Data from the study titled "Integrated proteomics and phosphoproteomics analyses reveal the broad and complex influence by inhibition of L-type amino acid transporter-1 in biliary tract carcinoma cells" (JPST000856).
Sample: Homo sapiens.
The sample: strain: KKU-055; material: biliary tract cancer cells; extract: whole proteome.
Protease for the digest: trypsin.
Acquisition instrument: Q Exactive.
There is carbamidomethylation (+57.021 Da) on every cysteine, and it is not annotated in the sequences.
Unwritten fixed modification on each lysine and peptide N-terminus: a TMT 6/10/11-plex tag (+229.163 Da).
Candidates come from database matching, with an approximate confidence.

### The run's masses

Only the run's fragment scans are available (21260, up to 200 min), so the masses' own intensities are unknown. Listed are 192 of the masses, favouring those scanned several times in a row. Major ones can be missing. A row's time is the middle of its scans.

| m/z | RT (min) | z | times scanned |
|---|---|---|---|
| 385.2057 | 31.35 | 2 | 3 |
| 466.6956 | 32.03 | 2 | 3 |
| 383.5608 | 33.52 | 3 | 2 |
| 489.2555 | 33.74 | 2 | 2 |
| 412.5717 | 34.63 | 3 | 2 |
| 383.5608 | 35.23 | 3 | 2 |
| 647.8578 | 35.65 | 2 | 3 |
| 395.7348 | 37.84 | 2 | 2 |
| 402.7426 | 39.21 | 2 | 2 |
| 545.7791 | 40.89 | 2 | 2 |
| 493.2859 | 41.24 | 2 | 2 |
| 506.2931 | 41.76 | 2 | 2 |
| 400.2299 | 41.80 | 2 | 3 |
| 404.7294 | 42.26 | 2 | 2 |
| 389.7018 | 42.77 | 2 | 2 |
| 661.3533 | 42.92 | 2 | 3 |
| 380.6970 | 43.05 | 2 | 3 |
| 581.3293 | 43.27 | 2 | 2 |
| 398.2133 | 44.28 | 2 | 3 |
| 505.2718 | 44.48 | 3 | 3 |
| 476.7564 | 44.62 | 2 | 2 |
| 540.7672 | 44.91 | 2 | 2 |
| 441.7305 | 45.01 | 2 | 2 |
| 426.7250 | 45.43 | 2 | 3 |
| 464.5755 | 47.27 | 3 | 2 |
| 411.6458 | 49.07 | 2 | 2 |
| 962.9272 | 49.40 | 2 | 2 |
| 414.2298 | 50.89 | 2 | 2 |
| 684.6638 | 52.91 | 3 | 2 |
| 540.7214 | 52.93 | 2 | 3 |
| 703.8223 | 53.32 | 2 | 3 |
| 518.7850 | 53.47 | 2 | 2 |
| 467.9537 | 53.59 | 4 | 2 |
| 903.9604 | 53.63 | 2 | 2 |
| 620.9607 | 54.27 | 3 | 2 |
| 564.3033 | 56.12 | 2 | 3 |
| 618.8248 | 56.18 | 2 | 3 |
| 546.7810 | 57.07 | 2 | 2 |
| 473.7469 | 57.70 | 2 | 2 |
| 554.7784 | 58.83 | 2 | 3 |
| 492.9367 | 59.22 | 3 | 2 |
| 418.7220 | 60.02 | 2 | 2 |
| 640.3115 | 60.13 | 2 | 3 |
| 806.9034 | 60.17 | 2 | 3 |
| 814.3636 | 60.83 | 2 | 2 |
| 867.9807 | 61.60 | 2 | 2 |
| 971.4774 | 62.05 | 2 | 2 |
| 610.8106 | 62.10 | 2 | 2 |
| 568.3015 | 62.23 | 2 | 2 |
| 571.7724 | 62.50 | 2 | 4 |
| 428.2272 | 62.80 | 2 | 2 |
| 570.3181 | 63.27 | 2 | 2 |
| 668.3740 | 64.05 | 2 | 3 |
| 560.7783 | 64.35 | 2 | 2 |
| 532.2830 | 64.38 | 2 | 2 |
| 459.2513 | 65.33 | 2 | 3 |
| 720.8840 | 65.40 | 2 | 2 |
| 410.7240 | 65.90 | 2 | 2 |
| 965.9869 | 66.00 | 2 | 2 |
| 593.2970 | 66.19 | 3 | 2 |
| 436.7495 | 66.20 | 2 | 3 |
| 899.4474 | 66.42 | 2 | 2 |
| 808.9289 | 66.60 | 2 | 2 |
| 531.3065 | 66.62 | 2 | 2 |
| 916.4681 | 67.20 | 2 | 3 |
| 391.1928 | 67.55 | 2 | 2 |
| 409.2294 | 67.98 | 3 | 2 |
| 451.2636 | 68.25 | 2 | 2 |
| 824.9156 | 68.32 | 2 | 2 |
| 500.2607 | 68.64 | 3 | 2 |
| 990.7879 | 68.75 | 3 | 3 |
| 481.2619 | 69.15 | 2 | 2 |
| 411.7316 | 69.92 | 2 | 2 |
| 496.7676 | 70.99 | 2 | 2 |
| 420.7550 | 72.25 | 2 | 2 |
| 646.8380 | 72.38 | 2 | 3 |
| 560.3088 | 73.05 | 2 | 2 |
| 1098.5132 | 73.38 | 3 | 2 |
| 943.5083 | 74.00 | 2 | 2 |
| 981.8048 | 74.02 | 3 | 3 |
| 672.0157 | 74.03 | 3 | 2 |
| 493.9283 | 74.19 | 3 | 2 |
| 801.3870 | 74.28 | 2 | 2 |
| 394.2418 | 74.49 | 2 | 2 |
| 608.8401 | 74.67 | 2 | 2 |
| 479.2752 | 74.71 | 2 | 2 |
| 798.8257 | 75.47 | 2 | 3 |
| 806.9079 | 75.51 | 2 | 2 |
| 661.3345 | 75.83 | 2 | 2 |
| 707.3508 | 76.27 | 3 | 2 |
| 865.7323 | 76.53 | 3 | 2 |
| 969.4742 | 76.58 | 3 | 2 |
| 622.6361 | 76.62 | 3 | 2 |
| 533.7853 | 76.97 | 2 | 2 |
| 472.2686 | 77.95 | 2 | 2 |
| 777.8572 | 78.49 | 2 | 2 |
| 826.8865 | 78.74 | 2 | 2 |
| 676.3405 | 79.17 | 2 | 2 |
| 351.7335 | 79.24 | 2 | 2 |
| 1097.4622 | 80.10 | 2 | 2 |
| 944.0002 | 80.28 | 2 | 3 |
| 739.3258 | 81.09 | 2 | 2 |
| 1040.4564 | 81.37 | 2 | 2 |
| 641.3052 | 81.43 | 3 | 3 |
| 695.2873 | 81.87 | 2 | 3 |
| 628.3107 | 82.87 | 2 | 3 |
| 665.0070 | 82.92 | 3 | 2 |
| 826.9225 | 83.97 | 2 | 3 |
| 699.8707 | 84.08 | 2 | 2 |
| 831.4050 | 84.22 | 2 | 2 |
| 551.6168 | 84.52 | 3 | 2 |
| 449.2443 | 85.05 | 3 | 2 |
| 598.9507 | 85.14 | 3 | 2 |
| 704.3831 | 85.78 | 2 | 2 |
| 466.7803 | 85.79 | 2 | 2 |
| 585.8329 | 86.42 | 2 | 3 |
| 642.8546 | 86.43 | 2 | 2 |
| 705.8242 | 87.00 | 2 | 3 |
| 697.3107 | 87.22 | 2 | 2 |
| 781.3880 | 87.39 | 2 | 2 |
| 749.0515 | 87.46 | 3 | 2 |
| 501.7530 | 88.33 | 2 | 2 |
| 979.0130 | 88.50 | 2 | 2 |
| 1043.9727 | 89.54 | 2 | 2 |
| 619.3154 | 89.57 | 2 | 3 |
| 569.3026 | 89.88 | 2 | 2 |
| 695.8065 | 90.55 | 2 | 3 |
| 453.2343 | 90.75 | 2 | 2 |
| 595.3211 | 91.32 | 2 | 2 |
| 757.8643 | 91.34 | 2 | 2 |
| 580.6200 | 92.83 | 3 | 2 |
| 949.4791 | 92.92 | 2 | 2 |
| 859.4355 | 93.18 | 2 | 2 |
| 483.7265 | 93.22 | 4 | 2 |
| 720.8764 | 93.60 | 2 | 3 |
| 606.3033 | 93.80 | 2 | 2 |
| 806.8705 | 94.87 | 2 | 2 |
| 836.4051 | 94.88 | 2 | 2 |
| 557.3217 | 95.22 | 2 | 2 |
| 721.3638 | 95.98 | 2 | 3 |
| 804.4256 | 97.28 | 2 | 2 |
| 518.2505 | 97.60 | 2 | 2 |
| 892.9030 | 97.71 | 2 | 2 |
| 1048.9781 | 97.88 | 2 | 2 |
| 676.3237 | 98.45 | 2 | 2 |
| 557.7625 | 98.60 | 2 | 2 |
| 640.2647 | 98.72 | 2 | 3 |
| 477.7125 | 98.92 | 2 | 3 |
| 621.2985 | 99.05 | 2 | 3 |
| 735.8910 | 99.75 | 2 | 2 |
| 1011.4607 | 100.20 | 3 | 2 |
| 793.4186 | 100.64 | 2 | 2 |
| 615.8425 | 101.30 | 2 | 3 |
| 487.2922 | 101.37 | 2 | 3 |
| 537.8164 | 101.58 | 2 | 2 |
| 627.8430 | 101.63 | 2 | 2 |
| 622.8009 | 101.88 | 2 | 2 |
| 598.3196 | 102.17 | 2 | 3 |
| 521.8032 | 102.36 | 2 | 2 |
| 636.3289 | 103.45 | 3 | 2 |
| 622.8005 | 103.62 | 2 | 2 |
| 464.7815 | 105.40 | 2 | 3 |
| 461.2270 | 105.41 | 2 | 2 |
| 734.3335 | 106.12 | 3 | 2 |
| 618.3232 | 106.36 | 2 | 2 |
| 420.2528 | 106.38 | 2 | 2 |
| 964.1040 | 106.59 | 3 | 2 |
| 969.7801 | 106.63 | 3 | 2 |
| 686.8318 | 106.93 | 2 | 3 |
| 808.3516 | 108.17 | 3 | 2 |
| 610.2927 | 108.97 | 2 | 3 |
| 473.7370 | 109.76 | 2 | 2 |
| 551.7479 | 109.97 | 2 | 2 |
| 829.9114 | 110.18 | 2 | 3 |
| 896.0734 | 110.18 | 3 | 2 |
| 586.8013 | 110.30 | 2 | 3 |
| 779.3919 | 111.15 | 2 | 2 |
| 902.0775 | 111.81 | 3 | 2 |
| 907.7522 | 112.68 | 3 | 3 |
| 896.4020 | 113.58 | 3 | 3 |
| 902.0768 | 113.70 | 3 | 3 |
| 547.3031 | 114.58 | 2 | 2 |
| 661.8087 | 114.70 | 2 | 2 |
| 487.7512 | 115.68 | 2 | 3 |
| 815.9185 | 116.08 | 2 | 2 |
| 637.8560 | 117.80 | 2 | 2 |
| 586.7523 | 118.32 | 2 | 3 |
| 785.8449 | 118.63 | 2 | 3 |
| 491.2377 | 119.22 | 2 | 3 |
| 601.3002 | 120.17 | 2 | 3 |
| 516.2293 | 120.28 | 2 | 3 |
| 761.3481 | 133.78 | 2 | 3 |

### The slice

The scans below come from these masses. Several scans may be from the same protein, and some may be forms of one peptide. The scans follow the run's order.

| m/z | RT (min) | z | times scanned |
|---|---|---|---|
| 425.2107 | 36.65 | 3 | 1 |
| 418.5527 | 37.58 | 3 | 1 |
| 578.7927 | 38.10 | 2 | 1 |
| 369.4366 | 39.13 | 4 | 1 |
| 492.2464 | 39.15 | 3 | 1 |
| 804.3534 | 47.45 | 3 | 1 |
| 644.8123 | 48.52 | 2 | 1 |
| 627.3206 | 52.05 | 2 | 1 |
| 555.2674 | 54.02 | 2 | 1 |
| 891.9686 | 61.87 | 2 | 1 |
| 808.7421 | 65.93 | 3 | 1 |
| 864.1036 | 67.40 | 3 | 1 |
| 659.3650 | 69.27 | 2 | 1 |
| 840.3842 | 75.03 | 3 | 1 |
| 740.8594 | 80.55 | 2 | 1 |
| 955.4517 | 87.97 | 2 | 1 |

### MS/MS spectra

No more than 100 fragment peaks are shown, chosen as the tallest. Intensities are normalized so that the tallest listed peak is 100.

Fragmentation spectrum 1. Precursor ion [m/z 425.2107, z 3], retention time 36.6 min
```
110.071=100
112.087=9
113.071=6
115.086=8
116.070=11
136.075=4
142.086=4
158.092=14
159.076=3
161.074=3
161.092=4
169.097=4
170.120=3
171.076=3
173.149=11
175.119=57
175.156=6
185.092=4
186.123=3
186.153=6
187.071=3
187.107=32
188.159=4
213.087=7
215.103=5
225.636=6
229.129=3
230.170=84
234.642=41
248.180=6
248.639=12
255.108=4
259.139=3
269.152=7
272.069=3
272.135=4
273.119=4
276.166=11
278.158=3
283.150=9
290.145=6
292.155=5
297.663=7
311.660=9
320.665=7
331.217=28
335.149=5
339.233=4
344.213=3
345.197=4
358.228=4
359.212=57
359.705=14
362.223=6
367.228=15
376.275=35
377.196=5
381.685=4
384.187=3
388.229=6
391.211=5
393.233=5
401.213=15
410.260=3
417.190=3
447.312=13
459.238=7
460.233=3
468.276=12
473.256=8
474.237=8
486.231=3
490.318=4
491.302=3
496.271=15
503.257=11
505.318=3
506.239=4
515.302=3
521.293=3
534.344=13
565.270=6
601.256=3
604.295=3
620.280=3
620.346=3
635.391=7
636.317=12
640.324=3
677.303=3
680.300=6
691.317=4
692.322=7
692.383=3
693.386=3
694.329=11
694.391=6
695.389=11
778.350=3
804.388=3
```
Peaks accounted for: 175.119 y1 +R | 290.145 y2 +N[Deamidated] | 503.257 y4 +NV | 691.317 y6 +GM | 778.350 y7 +S | 359.212 b1 +E | 496.271 b2 +H | 248.639 b2++ | 292.155 b3++ +S | 640.324 b4 +G | 320.665 b4++ | 158.092 y1-NH3 | 272.135 y2-H2O | 273.119 y2-NH3 | 486.231 y4-NH3 | 283.150 b3-H2O++ | 311.660 b4-H2O++ | 331.217 a1 | 468.276 a2 | 110.071 H immonium | 112.087 R-NH3 immonium | 230.170 intact tag
ID: EHSGMNVN[Deamidated]R
Estimated confidence: 90%
Next best: EHSGMN[Deamidated]VNR (confidence 10%)
From: RNA-binding protein 6 (RBM6, P78332)

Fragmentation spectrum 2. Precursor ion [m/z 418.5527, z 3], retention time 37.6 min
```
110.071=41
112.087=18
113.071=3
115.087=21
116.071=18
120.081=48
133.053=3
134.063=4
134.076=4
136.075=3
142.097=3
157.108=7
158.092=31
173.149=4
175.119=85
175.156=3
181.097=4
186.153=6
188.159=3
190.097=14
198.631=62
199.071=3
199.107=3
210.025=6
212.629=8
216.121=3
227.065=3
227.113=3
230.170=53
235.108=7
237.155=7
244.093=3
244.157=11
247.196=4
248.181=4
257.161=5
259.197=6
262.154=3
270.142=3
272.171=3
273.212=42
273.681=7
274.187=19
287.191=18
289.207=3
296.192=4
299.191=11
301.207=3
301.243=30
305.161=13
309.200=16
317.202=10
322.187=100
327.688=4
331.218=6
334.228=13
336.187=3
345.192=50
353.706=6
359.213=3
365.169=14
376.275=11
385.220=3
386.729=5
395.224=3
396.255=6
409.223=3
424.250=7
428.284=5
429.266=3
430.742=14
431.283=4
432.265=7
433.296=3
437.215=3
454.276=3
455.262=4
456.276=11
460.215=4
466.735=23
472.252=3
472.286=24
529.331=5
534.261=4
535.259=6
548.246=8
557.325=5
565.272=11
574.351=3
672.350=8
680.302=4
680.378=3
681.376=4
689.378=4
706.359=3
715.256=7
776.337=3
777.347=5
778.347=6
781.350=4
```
Peaks accounted for: 175.119 y1 +R | 322.187 y2 +F | 437.215 y3 +D | 565.272 y4 +Q | 680.302 y5 +D | 781.350 y6 +T | 317.202 b1 +S | 237.155 b2++ +R | 574.351 b3 +T | 689.378 b4 +D | 345.192 b4++ | 409.223 b5++ +Q | 466.735 b6++ +D | 157.108 y1-H2O | 158.092 y1-NH3 | 305.161 y2-NH3 | 548.246 y4-NH3 | 456.276 b2-NH3 | 557.325 b3-NH3 | 672.350 b4-NH3 | 336.187 b4-H2O++ | 289.207 a1 | 112.087 R-NH3 immonium | 120.081 F immonium | 230.170 intact tag
ID: SRTDQDFR
Estimated confidence: 99%
Next best: none
From: RNA-binding protein 6 (RBM6, P78332)

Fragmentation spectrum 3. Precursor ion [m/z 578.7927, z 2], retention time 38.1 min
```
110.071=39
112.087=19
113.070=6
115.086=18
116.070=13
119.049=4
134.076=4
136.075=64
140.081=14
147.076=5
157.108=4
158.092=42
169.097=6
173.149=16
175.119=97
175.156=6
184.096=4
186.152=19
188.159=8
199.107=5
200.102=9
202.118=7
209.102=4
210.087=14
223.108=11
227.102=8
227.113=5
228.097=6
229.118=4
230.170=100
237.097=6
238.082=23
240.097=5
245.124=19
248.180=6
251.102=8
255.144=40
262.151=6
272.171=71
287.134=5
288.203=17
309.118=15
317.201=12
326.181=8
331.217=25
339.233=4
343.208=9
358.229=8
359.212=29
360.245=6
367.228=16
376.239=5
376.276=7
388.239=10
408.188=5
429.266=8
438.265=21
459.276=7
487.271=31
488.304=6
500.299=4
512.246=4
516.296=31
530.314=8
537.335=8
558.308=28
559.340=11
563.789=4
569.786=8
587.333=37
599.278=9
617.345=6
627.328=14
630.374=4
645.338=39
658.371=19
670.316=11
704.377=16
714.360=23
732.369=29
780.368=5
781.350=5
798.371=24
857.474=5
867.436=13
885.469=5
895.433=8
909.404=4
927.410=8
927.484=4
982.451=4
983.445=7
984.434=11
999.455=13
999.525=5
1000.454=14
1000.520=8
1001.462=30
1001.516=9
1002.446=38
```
Peaks accounted for: 175.119 y1 +R | 262.151 y2 +S | 512.246 y4 +SY | 599.278 y5 +S | 670.316 y6 +A | 798.371 y7 +Q | 359.212 b1 +E | 487.271 b2 +Q | 558.308 b3 +A | 645.338 b4 +S | 732.369 b5 +S | 895.433 b6 +Y | 157.108 y1-H2O | 158.092 y1-NH3 | 245.124 y2-NH3 | 408.188 y3-NH3 | 780.368 y7-H2O | 781.350 y7-NH3 | 627.328 b4-H2O | 714.360 b5-H2O | 331.217 a1 | 459.276 a2 | 530.314 a3 | 617.345 a4 | 704.377 a5 | 867.436 a6 | 569.786 precursor-H2O++ | 287.134 internal QAS | 112.087 R-NH3 immonium | 136.075 Y immonium | 230.170 intact tag
ID: EQASSYSR
Estimated confidence: 99%
Next best: none
From: Mitochondrial potassium channel (CCDC51, Q96ER9)

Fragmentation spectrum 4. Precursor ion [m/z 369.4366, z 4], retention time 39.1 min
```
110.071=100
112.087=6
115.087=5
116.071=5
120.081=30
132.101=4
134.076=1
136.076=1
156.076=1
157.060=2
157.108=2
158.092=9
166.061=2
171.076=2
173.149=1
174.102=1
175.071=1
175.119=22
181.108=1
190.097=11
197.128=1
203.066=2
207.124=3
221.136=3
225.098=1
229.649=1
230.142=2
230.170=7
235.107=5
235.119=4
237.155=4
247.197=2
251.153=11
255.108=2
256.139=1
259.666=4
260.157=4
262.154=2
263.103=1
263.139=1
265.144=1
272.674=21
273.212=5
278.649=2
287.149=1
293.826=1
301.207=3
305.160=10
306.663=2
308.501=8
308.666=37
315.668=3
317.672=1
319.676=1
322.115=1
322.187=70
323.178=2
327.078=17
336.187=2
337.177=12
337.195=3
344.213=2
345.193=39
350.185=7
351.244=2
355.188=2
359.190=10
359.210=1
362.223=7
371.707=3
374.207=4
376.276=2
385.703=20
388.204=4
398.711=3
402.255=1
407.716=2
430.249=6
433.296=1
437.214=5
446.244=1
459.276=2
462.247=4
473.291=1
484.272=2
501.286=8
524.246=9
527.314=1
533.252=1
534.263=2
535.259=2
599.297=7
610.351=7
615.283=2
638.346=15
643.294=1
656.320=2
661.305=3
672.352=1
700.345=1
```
Peaks accounted for: 175.119 y1 +R | 322.187 y2 +F | 437.214 y3 +D | 524.246 y4 +S | 661.305 y5 +H | 345.193 b1 +D | 251.153 b2++ +R | 308.666 b3++ +D | 359.190 b4++ +T | 407.716 b5++ +P | 157.108 y1-H2O | 158.092 y1-NH3 | 305.160 y2-NH3 | 643.294 y5-H2O | 484.272 b2-NH3 | 599.297 b3-NH3 | 700.345 b4-NH3 | 350.185 b4-H2O++ | 398.711 b5-H2O++ | 175.071 internal SD-CO | 203.066 internal SD | 207.124 internal PH-CO | 225.098 internal HS | 235.107 internal DF-CO | 235.119 internal PH | 263.103 internal DF | 110.071 H immonium | 112.087 R-NH3 immonium | 120.081 F immonium | 230.170 intact tag
ID: DRDTPHSDFR
Estimated confidence: 99%
Next best: none
From: RNA-binding protein 6 (RBM6, P78332)

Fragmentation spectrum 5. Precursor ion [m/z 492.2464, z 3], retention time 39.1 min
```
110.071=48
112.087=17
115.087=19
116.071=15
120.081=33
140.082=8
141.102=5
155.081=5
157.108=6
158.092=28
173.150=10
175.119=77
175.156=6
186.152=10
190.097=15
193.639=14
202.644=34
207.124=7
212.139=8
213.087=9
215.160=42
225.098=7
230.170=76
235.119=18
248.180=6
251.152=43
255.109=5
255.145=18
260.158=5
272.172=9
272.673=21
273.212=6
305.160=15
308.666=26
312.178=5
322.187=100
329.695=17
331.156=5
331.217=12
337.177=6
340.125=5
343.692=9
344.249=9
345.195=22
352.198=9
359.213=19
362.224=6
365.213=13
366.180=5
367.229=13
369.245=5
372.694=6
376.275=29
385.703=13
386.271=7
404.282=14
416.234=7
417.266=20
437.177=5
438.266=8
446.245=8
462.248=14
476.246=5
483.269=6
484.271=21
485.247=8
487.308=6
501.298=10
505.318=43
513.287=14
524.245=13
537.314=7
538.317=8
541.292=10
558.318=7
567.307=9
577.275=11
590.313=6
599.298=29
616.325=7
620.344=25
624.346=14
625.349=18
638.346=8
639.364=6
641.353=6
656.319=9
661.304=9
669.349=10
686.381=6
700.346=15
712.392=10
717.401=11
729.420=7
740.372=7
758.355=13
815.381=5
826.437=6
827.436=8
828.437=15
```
Same neutral mass as scan 4, in a different charge state and at about the same time. The peaks in common include scan 4's b1, b2++, b3++, y1, y2, y4 and y5.
Peaks accounted for: 175.119 y1 +R | 322.187 y2 +F | 524.245 y4 +SD | 661.304 y5 +H | 331.156 y5++ | 758.355 y6 +P | 345.195 b1 +D | 501.298 b2 +R | 251.152 b2++ | 616.325 b3 +D | 308.666 b3++ | 476.246 b6++ +TPH | 577.275 b8++ +SD | 157.108 y1-H2O | 158.092 y1-NH3 | 305.160 y2-NH3 | 484.271 b2-NH3 | 599.298 b3-NH3 | 700.346 b4-NH3 | 340.125 internal HSD | 437.177 internal PHSD | 110.071 H immonium | 112.087 R-NH3 immonium | 120.081 F immonium | 230.170 intact tag
ID: DRDTPHSDFR
Estimated confidence: 99%
Next best: none
From: RNA-binding protein 6 (RBM6, P78332)

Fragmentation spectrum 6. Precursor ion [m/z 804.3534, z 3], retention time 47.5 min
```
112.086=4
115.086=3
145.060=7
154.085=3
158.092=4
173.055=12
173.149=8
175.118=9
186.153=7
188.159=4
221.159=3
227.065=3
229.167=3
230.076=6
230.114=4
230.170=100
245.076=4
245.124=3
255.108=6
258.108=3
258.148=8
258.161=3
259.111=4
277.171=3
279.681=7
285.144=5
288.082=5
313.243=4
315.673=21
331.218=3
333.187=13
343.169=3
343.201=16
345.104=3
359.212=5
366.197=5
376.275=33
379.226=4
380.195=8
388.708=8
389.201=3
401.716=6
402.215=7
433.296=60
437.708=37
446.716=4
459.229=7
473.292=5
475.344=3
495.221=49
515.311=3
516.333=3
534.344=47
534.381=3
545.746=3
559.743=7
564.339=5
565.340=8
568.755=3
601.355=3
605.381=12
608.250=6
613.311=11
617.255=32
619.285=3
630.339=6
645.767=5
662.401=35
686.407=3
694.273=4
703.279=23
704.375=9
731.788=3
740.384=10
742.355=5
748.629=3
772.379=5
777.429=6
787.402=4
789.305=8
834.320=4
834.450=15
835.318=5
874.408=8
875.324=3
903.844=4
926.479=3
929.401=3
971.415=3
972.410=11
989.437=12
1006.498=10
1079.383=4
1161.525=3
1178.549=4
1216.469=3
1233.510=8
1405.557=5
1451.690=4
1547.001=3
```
Peaks accounted for: 376.275 y1 +K | 433.296 y2 +G | 534.344 y3 +T | 605.381 y4 +A | 662.401 y5 +G | 777.429 y6 +D | 834.450 y7 +G | 1006.498 y9 +GD | 1178.549 y11 +GD | 359.212 b1 +E | 515.311 b2 +R | 258.161 b2++ | 630.339 b3 +D | 315.673 b3++ | 380.195 b4++ +E | 874.408 b5 +D | 437.708 b5++ | 989.437 b6 +D | 495.221 b6++ | 559.743 b7++ +E | 1233.510 b8 +D | 617.255 b8++ | 645.767 b9++ +G | 1405.557 b10 +D | 703.279 b10++ | 731.788 b11++ +G | 789.305 b12++ +D | 875.324 b14++ +GD | 903.844 b15++ +G | 516.333 y3-H2O | 1161.525 y11-NH3 | 613.311 b3-NH3 | 742.355 b4-NH3 | 972.410 b6-NH3 | 1216.469 b8-NH3 | 608.250 b8-H2O++ | 694.273 b10-H2O++ | 331.218 a1 | 145.060 internal DG-CO | 173.055 internal DG | 227.065 internal DE-H2O | 230.076 internal GDG | 230.114 internal GAT | 245.076 internal DE | 288.082 internal DGD | 345.104 internal DGDG | 112.086 R-NH3 immonium | 230.170 intact tag
ID: ERDEDDEDGDGDGDGATGK
Estimated confidence: 99%
Next best: none
From: Methionine aminopeptidase 2 (METAP2, P50579)

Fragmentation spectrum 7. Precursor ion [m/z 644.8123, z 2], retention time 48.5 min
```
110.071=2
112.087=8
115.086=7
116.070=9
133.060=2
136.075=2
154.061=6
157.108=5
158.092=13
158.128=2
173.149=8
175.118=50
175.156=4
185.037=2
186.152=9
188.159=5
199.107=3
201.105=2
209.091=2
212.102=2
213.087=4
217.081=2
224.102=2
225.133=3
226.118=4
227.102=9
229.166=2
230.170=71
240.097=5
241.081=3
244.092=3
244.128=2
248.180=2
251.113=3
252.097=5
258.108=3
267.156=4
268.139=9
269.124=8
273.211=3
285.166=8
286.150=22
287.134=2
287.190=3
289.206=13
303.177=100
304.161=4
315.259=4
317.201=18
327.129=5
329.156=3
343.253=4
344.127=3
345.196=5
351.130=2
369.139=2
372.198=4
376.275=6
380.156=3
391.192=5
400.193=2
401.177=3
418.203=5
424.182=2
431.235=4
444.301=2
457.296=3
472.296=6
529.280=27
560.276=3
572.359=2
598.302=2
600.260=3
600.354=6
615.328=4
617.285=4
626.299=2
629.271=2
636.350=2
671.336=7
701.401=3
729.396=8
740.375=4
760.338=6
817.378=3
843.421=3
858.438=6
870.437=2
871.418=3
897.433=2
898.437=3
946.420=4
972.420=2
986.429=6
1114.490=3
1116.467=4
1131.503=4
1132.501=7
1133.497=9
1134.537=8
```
Peaks accounted for: 175.118 y1 +R | 303.177 y2 +Q | 418.203 y3 +N[Deamidated] | 760.338 y6 +NPM | 972.420 y8 +PD | 317.201 b1 +S | 529.280 b3 +PD | 740.375 b5 +NP | 871.418 b6 +M | 1114.490 b8 +N[Deamidated]Q | 157.108 y1-H2O | 158.092 y1-NH3 | 285.166 y2-H2O | 286.150 y2-NH3 | 400.193 y3-H2O | 401.177 y3-NH3 | 629.271 y5-NH3 | 626.299 b4-NH3 | 289.206 a1 | 843.421 a6 | 212.102 internal NP | 213.087 internal PD | 244.092 internal N[Deamidated]Q | 327.129 internal PDN | 344.127 internal PMN[Deamidated] | 424.182 internal PDNP | 112.087 R-NH3 immonium | 230.170 intact tag
ID: SPDNPMN[Deamidated]QR
Estimated confidence: 99%
Next best: none
From: Coiled-coil domain-containing protein 124 (CCDC124, Q96CT7)

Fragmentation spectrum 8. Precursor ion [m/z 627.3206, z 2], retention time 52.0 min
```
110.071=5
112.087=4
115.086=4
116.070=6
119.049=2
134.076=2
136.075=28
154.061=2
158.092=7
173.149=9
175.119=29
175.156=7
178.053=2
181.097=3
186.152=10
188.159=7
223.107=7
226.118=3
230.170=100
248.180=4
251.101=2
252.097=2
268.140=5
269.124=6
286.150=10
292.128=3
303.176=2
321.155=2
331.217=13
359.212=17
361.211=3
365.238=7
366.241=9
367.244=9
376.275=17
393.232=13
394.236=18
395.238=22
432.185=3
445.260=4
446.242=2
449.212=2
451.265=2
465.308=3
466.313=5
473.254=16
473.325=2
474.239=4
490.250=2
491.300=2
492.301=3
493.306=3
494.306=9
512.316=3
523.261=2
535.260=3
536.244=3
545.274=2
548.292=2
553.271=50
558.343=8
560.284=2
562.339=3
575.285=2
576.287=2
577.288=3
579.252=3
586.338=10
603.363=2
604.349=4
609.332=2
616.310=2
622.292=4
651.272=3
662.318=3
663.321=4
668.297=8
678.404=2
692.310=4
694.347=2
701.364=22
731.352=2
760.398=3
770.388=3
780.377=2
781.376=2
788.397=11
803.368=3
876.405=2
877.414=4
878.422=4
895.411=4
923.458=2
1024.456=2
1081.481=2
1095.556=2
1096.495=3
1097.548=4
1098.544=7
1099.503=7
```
Peaks accounted for: 175.119 y1 +R | 303.176 y2 +Q | 553.271 y4 +SY | 668.297 y5 +N[Deamidated] | 781.376 y6 +L | 359.212 b1 +E | 473.254 b2 +N | 586.338 b3 +L | 701.364 b4 +N[Deamidated] | 788.397 b5 +S | 158.092 y1-NH3 | 286.150 y2-NH3 | 449.212 y3-NH3 | 535.260 y4-H2O | 536.244 y4-NH3 | 651.272 y5-NH3 | 877.414 y7-H2O | 770.388 b5-H2O | 331.217 a1 | 445.260 a2 | 558.343 a3 | 760.398 a5 | 112.087 R-NH3 immonium | 136.075 Y immonium | 230.170 intact tag | 878.422 y7-H2O M+1
ID: ENLN[Deamidated]SYQR
Estimated confidence: 99%
Next best: none
From: Pre-mRNA-splicing factor CWC22 homolog (CWC22, Q9HCG8)

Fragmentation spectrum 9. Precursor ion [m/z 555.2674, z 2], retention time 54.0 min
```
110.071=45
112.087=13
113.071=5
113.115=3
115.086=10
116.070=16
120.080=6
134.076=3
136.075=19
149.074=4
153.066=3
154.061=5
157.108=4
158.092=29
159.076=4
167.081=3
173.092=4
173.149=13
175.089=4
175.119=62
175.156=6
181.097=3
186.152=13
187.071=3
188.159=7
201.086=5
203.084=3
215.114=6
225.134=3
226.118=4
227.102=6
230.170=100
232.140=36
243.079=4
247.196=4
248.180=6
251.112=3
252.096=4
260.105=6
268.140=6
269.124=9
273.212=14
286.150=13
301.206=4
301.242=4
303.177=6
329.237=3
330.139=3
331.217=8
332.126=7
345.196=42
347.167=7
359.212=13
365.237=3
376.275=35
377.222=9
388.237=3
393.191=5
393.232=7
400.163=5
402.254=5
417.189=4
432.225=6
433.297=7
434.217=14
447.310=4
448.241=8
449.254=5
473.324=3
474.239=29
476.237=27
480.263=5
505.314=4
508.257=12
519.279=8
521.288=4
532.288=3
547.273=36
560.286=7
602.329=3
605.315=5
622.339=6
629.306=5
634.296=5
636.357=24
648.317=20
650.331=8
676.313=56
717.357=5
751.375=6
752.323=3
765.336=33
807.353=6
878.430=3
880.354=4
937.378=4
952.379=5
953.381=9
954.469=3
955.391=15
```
Peaks accounted for: 175.119 y1 +R | 303.177 y2 +Q | 434.217 y3 +M | 634.296 y5 +AE | 765.336 y6 +M | 345.196 b1 +D | 476.237 b2 +M | 547.273 b3 +A | 676.313 b4 +E | 807.353 b5 +M | 157.108 y1-H2O | 158.092 y1-NH3 | 286.150 y2-NH3 | 417.189 y3-NH3 | 448.241 a2 | 519.279 a3 | 648.317 a4 | 332.126 internal MAE | 112.087 R-NH3 immonium | 230.170 intact tag
ID: DMAEMQR
Estimated confidence: 99%
Next best: none
From: Kinesin-like protein KIF14 (KIF14, Q15058)

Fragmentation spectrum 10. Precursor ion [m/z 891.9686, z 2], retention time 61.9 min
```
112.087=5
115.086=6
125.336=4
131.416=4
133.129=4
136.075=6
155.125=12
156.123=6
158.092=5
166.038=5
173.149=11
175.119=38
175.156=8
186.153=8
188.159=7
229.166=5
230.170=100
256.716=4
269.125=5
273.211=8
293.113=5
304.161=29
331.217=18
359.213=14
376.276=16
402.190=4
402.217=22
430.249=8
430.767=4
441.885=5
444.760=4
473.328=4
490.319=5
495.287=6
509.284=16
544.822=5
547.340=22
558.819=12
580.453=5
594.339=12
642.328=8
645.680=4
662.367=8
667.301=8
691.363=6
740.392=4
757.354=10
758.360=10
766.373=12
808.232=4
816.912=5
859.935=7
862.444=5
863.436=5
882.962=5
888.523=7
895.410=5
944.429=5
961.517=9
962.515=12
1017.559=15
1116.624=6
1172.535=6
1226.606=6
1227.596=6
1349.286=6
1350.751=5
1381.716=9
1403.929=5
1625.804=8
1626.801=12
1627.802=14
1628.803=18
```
Peaks accounted for: 175.119 y1 +R | 304.161 y2 +E | 667.301 y5 +AYE | 766.373 y6 +V | 895.410 y7 +E | 1381.716 y9 +KE | 691.363 y9++ | 402.217 b2 +GD | 888.523 b4 +KE | 1017.559 b5 +E | 509.284 b5++ | 1116.624 b6 +V | 558.819 b6++ | 594.339 b7++ +A | 1350.751 b8 +Y | 740.392 b9++ +E | 158.092 y1-NH3 | 882.962 precursor-H2O++ | 112.087 R-NH3 immonium | 136.075 Y immonium | 230.170 intact tag
ID: GDKEEVAYEER
Estimated confidence: 99%
Next best: none
From: Heme-binding protein 1 (HEBP1, Q9NRV9)

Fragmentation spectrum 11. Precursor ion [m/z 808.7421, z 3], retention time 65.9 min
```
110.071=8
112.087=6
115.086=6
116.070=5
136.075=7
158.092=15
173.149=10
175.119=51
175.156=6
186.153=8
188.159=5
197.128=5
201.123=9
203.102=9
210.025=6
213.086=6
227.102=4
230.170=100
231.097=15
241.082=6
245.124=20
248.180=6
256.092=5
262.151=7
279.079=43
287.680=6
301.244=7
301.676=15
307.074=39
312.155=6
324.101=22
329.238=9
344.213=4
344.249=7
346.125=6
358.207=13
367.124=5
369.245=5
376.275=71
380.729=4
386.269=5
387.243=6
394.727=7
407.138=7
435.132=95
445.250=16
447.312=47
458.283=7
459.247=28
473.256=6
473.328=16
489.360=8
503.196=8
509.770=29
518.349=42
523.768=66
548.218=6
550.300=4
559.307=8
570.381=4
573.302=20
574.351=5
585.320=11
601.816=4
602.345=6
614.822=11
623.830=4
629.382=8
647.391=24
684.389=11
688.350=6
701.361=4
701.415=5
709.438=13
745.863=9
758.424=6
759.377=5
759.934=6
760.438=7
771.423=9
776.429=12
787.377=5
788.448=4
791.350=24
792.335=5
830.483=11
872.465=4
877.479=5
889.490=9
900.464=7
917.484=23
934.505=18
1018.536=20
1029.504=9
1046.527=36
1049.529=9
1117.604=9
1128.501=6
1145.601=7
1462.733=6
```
Peaks accounted for: 376.275 y1 +K | 447.312 y2 +A | 518.349 y3 +A | 647.391 y4 +E | 776.429 y5 +E | 877.479 y6 +T | 934.505 y7 +G | 1049.529 y8 +N[Deamidated] | 386.269 b1 +R | 602.345 b3 +SE | 301.676 b3++ | 701.415 b4 +V | 788.448 b5 +S | 394.727 b5++ | 917.484 b6 +E | 459.247 b6++ | 1046.527 b7 +E | 523.768 b7++ | 1145.601 b8 +V | 573.302 b8++ | 623.830 b9++ +T | 688.350 b10++ +E | 745.863 b11++ +N[Deamidated] | 629.382 y4-H2O | 758.424 y5-H2O | 585.320 b3-NH3 | 684.389 b4-NH3 | 771.423 b5-NH3 | 900.464 b6-NH3 | 1029.504 b7-NH3 | 614.822 b9-H2O++ | 574.351 a3 | 889.490 a6 | 1018.536 a7 | 1117.604 a8 | 346.125 internal SEE | 112.087 R-NH3 immonium | 230.170 intact tag
ID: RSEVSEEVTEN[Deamidated]GTEEAAK
Estimated confidence: 99%
Next best: none
From: DNA-directed RNA polymerase I subunit RPA43 (POLR1F, Q3B726)

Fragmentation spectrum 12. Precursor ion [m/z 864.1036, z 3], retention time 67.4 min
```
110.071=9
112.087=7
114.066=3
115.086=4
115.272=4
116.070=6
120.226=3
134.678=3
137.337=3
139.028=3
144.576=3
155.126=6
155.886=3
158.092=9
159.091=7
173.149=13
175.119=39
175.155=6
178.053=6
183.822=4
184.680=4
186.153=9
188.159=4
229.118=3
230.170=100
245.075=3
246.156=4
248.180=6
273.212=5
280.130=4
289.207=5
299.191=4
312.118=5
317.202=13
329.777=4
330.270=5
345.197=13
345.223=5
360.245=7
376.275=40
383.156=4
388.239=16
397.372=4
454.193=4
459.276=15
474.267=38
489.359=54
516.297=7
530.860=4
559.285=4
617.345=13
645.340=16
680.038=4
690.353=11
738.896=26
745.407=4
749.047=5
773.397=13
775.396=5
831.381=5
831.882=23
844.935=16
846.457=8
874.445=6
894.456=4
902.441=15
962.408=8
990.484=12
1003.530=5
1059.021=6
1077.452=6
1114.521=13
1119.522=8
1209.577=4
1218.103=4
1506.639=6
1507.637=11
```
Peaks accounted for: 175.119 y1 +R | 246.156 y2 +A | 345.223 y3 +V | 474.267 y4 +E | 775.396 y7 +SVD | 990.484 y10 +SGA | 1119.522 y11 +E | 738.896 y12++ +K | 844.935 y14++ +PD | 317.202 b1 +S | 388.239 b2 +A | 459.276 b3 +A | 516.297 b4 +G | 645.340 b5 +E | 773.397 b6 +Q | 902.441 b7 +E | 1114.521 b9 +PD | 1059.021 b17++ | 158.092 y1-NH3 | 289.207 a1 | 360.245 a2 | 617.345 a5 | 745.407 a6 | 874.445 a7 | 112.087 R-NH3 immonium | 230.170 intact tag
ID: SAAGEQEPDKESGASVDEVAR
Estimated confidence: 99%
Next best: none
From: Methionine aminopeptidase 2 (METAP2, P50579)

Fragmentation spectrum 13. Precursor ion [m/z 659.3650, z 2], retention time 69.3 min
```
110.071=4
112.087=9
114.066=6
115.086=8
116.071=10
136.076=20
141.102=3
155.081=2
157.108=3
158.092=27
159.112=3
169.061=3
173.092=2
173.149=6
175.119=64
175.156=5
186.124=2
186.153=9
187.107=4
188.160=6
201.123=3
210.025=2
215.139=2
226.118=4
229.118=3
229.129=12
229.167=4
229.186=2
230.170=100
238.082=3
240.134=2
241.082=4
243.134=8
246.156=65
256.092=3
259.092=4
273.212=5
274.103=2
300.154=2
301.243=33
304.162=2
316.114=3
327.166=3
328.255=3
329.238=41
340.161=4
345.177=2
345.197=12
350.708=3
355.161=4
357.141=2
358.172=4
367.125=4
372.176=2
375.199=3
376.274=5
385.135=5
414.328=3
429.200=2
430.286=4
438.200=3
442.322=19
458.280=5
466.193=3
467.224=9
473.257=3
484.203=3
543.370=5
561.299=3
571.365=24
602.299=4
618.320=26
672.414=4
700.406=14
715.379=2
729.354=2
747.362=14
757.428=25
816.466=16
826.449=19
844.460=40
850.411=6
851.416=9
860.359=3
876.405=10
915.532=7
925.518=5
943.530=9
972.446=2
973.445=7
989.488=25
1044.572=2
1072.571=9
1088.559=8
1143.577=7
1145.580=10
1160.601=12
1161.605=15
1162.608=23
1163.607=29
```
Peaks accounted for: 175.119 y1 +R | 246.156 y2 +A | 375.199 y3 +E | 561.299 y5 +SV | 618.320 y6 +G | 747.362 y7 +E | 876.405 y8 +E | 989.488 y9 +L | 329.238 b1 +V | 442.322 b2 +L | 571.365 b3 +E | 700.406 b4 +E | 757.428 b5 +G | 844.460 b6 +S | 943.530 b7 +V | 1072.571 b8 +E | 157.108 y1-H2O | 158.092 y1-NH3 | 229.129 y2-NH3 | 358.172 y3-NH3 | 729.354 y7-H2O | 826.449 b6-H2O | 925.518 b7-H2O | 301.243 a1 | 414.328 a2 | 543.370 a3 | 672.414 a4 | 816.466 a6 | 915.532 a7 | 1044.572 a8 | 159.112 internal SV-CO | 187.107 internal SV | 201.123 internal VE-CO | 215.139 internal LE-CO | 229.118 internal VE | 241.082 internal EE-H2O | 243.134 internal LE | 256.092 internal EGS-H2O | 259.092 internal EE | 274.103 internal EGS | 300.154 internal VEA | 316.114 internal EEG | 372.176 internal LEE | 429.200 internal LEEG | 112.087 R-NH3 immonium | 230.170 intact tag
ID: VLEEGSVEAR
Estimated confidence: 99%
Next best: none
From: Coiled-coil domain-containing protein 124 (CCDC124, Q96CT7)

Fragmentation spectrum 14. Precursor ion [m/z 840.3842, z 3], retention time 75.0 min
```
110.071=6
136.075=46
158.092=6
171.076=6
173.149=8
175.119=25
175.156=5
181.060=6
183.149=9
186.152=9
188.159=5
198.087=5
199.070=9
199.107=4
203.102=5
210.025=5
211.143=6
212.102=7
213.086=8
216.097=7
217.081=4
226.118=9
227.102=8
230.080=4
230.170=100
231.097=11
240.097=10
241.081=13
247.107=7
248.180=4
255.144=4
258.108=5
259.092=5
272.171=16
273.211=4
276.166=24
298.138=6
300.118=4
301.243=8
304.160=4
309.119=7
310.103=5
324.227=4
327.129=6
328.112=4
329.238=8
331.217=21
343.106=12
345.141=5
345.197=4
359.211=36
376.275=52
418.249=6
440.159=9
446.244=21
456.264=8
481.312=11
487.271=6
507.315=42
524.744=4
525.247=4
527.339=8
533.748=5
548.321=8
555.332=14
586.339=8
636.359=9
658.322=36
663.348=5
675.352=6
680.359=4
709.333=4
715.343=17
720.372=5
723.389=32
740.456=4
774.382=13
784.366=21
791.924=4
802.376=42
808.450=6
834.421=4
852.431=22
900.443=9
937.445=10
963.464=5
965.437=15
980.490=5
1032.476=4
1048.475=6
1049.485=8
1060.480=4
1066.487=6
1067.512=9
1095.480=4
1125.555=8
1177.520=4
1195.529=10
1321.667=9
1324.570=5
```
Peaks accounted for: 376.275 y1 +K | 507.315 y2 +M | 636.359 y3 +E | 723.389 y4 +S | 852.431 y5 +E | 980.490 y6 +Q | 1067.512 y7 +S | 359.211 b1 +E | 446.244 b2 +S | 658.322 b4 +PD | 715.343 b5 +G | 802.376 b6 +S | 965.437 b7 +Y | 1066.487 b8 +T | 1195.529 b9 +E | 1324.570 b10 +E | 834.421 y5-H2O | 963.464 y6-NH3 | 784.366 b6-H2O | 1048.475 b8-H2O | 1177.520 b9-H2O | 331.217 a1 | 418.249 a2 | 774.382 a6 | 937.445 a7 | 198.087 internal QS-H2O | 199.070 internal ES-H2O | 203.102 internal TE-CO | 213.086 internal PD | 216.097 internal QS | 217.081 internal ES | 231.097 internal TE | 240.097 internal EQ-H2O | 241.081 internal EE-H2O | 258.108 internal EQ | 259.092 internal EE | 300.118 internal SPD | 327.129 internal EQS-H2O | 345.141 internal EQS | 136.075 Y immonium | 230.170 intact tag
ID: ESPDGSYTEEQSQESEMK
Estimated confidence: 99%
Next best: none
From: Formin-binding protein 1 (FNBP1, Q96RU3)

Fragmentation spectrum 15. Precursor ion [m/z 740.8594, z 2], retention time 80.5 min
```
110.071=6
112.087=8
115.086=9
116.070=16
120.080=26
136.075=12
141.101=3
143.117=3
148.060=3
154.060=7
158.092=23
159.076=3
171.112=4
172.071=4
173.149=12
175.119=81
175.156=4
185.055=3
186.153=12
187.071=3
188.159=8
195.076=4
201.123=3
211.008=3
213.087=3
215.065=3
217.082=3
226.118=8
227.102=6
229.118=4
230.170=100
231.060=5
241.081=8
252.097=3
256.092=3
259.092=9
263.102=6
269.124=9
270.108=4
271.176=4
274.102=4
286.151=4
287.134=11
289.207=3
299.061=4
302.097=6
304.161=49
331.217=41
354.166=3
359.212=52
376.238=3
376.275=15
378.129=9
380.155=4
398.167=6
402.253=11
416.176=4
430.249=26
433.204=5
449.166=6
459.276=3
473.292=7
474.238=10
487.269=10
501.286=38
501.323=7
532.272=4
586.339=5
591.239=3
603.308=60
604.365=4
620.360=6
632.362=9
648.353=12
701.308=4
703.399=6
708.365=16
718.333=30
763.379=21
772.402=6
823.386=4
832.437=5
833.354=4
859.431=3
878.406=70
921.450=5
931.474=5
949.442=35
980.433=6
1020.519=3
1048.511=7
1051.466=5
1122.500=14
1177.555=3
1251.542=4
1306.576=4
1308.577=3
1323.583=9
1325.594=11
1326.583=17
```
Peaks accounted for: 175.119 y1 +R | 304.161 y2 +E | 433.204 y3 +E | 532.272 y4 +V | 603.308 y5 +A | 718.333 y6 +D | 833.354 y7 +D | 980.433 y8 +F | 1051.466 y9 +A | 1122.500 y10 +A | 359.212 b1 +E | 430.249 b2 +A | 501.286 b3 +A | 648.353 b4 +F | 763.379 b5 +D | 878.406 b6 +D | 949.442 b7 +A | 1048.511 b8 +V | 1177.555 b9 +E | 158.092 y1-NH3 | 286.151 y2-H2O | 287.134 y2-NH3 | 416.176 y3-NH3 | 701.308 y6-NH3 | 331.217 a1 | 402.253 a2 | 473.292 a3 | 620.360 a4 | 921.450 a7 | 1020.519 a8 | 143.117 internal AV-CO | 159.076 internal DA-CO | 171.112 internal AV | 187.071 internal DA | 201.123 internal VE-CO | 229.118 internal VE | 231.060 internal DD | 241.081 internal EE-H2O | 259.092 internal EE | 263.102 internal FD | 302.097 internal DDA | 378.129 internal FDD | 449.166 internal AFDD | 112.087 R-NH3 immonium | 120.080 F immonium | 230.170 intact tag
ID: EAAFDDAVEER
Estimated confidence: 99%
Next best: none
From: Histone-binding protein RBBP4 (RBBP4, Q09028)

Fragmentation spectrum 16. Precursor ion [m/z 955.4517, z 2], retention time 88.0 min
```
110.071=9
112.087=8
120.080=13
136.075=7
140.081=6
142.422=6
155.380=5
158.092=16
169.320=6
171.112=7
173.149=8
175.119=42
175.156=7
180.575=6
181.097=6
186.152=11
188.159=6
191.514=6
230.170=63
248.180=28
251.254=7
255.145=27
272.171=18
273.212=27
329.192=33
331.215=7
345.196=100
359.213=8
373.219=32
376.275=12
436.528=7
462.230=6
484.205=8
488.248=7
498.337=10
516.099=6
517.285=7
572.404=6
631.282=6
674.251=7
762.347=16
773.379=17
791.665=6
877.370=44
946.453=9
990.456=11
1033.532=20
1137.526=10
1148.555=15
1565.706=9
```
Peaks accounted for: 175.119 y1 +R | 272.171 y2 +P | 373.219 y3 +T | 488.248 y4 +D | 773.379 y7 +PTS | 1033.532 y9 +LF | 1148.555 y10 +D | 1565.706 y14 | 345.196 b1 +N[Deamidated] | 762.347 b5 | 877.370 b6 +D | 990.456 b7 +L | 1137.526 b8 +F | 158.092 y1-NH3 | 255.145 y2-NH3 | 946.453 precursor-H2O++ | 112.087 R-NH3 immonium | 120.080 F immonium | 230.170 intact tag
ID: N[Deamidated]SSQDDLFPTSDTPR
Estimated confidence: 99%
Next best: none
From: RNA polymerase II-associated protein 3 (RPAP3, Q9H6T3)

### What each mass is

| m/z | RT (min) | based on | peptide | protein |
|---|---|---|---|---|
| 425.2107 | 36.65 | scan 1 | EHSGMNVN[Deamidated]R (site uncertain) | RBM6 |
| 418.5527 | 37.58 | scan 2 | SRTDQDFR | RBM6 |
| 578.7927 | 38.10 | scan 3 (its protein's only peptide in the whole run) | EQASSYSR | CCDC51 (rests on one peptide) |
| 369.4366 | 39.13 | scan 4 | DRDTPHSDFR | RBM6 |
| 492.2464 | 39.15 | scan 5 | DRDTPHSDFR | RBM6 |
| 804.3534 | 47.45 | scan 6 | ERDEDDEDGDGDGDGATGK | METAP2 |
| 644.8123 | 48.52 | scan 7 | SPDNPMN[Deamidated]QR | CCDC124 |
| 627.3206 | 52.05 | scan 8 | ENLN[Deamidated]SYQR | CWC22 |
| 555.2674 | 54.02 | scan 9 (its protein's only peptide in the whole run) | DMAEMQR | KIF14 (rests on one peptide) |
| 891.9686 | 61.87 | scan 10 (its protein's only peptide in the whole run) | GDKEEVAYEER | HEBP1 (rests on one peptide) |
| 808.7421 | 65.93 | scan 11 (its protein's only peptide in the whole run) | RSEVSEEVTEN[Deamidated]GTEEAAK | POLR1F (rests on one peptide) |
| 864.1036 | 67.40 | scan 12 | SAAGEQEPDKESGASVDEVAR | METAP2 |
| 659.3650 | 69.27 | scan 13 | VLEEGSVEAR | CCDC124 |
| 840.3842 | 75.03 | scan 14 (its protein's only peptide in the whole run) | ESPDGSYTEEQSQESEMK | FNBP1 (rests on one peptide) |
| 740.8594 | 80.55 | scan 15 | EAAFDDAVEER | RBBP4 |
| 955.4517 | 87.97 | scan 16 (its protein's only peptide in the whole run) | N[Deamidated]SSQDDLFPTSDTPR | RPAP3 (rests on one peptide) |

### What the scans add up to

- Scans 1, 2, 4 and 5: 3 peptides of RNA-binding protein 6 (RBM6, P78332). These scans cover residues 249-258, 263-270 and 304-312 of its 1123 residues.
- Scans 6 and 12: 2 peptides of Methionine aminopeptidase 2 (METAP2, P50579). These scans cover residues 49-69 and 80-98 of its 478 residues.
- Scans 7 and 13: 2 peptides of Coiled-coil domain-containing protein 124 (CCDC124, Q96CT7). These scans cover residues 136-145 and 207-215 of its 223 residues.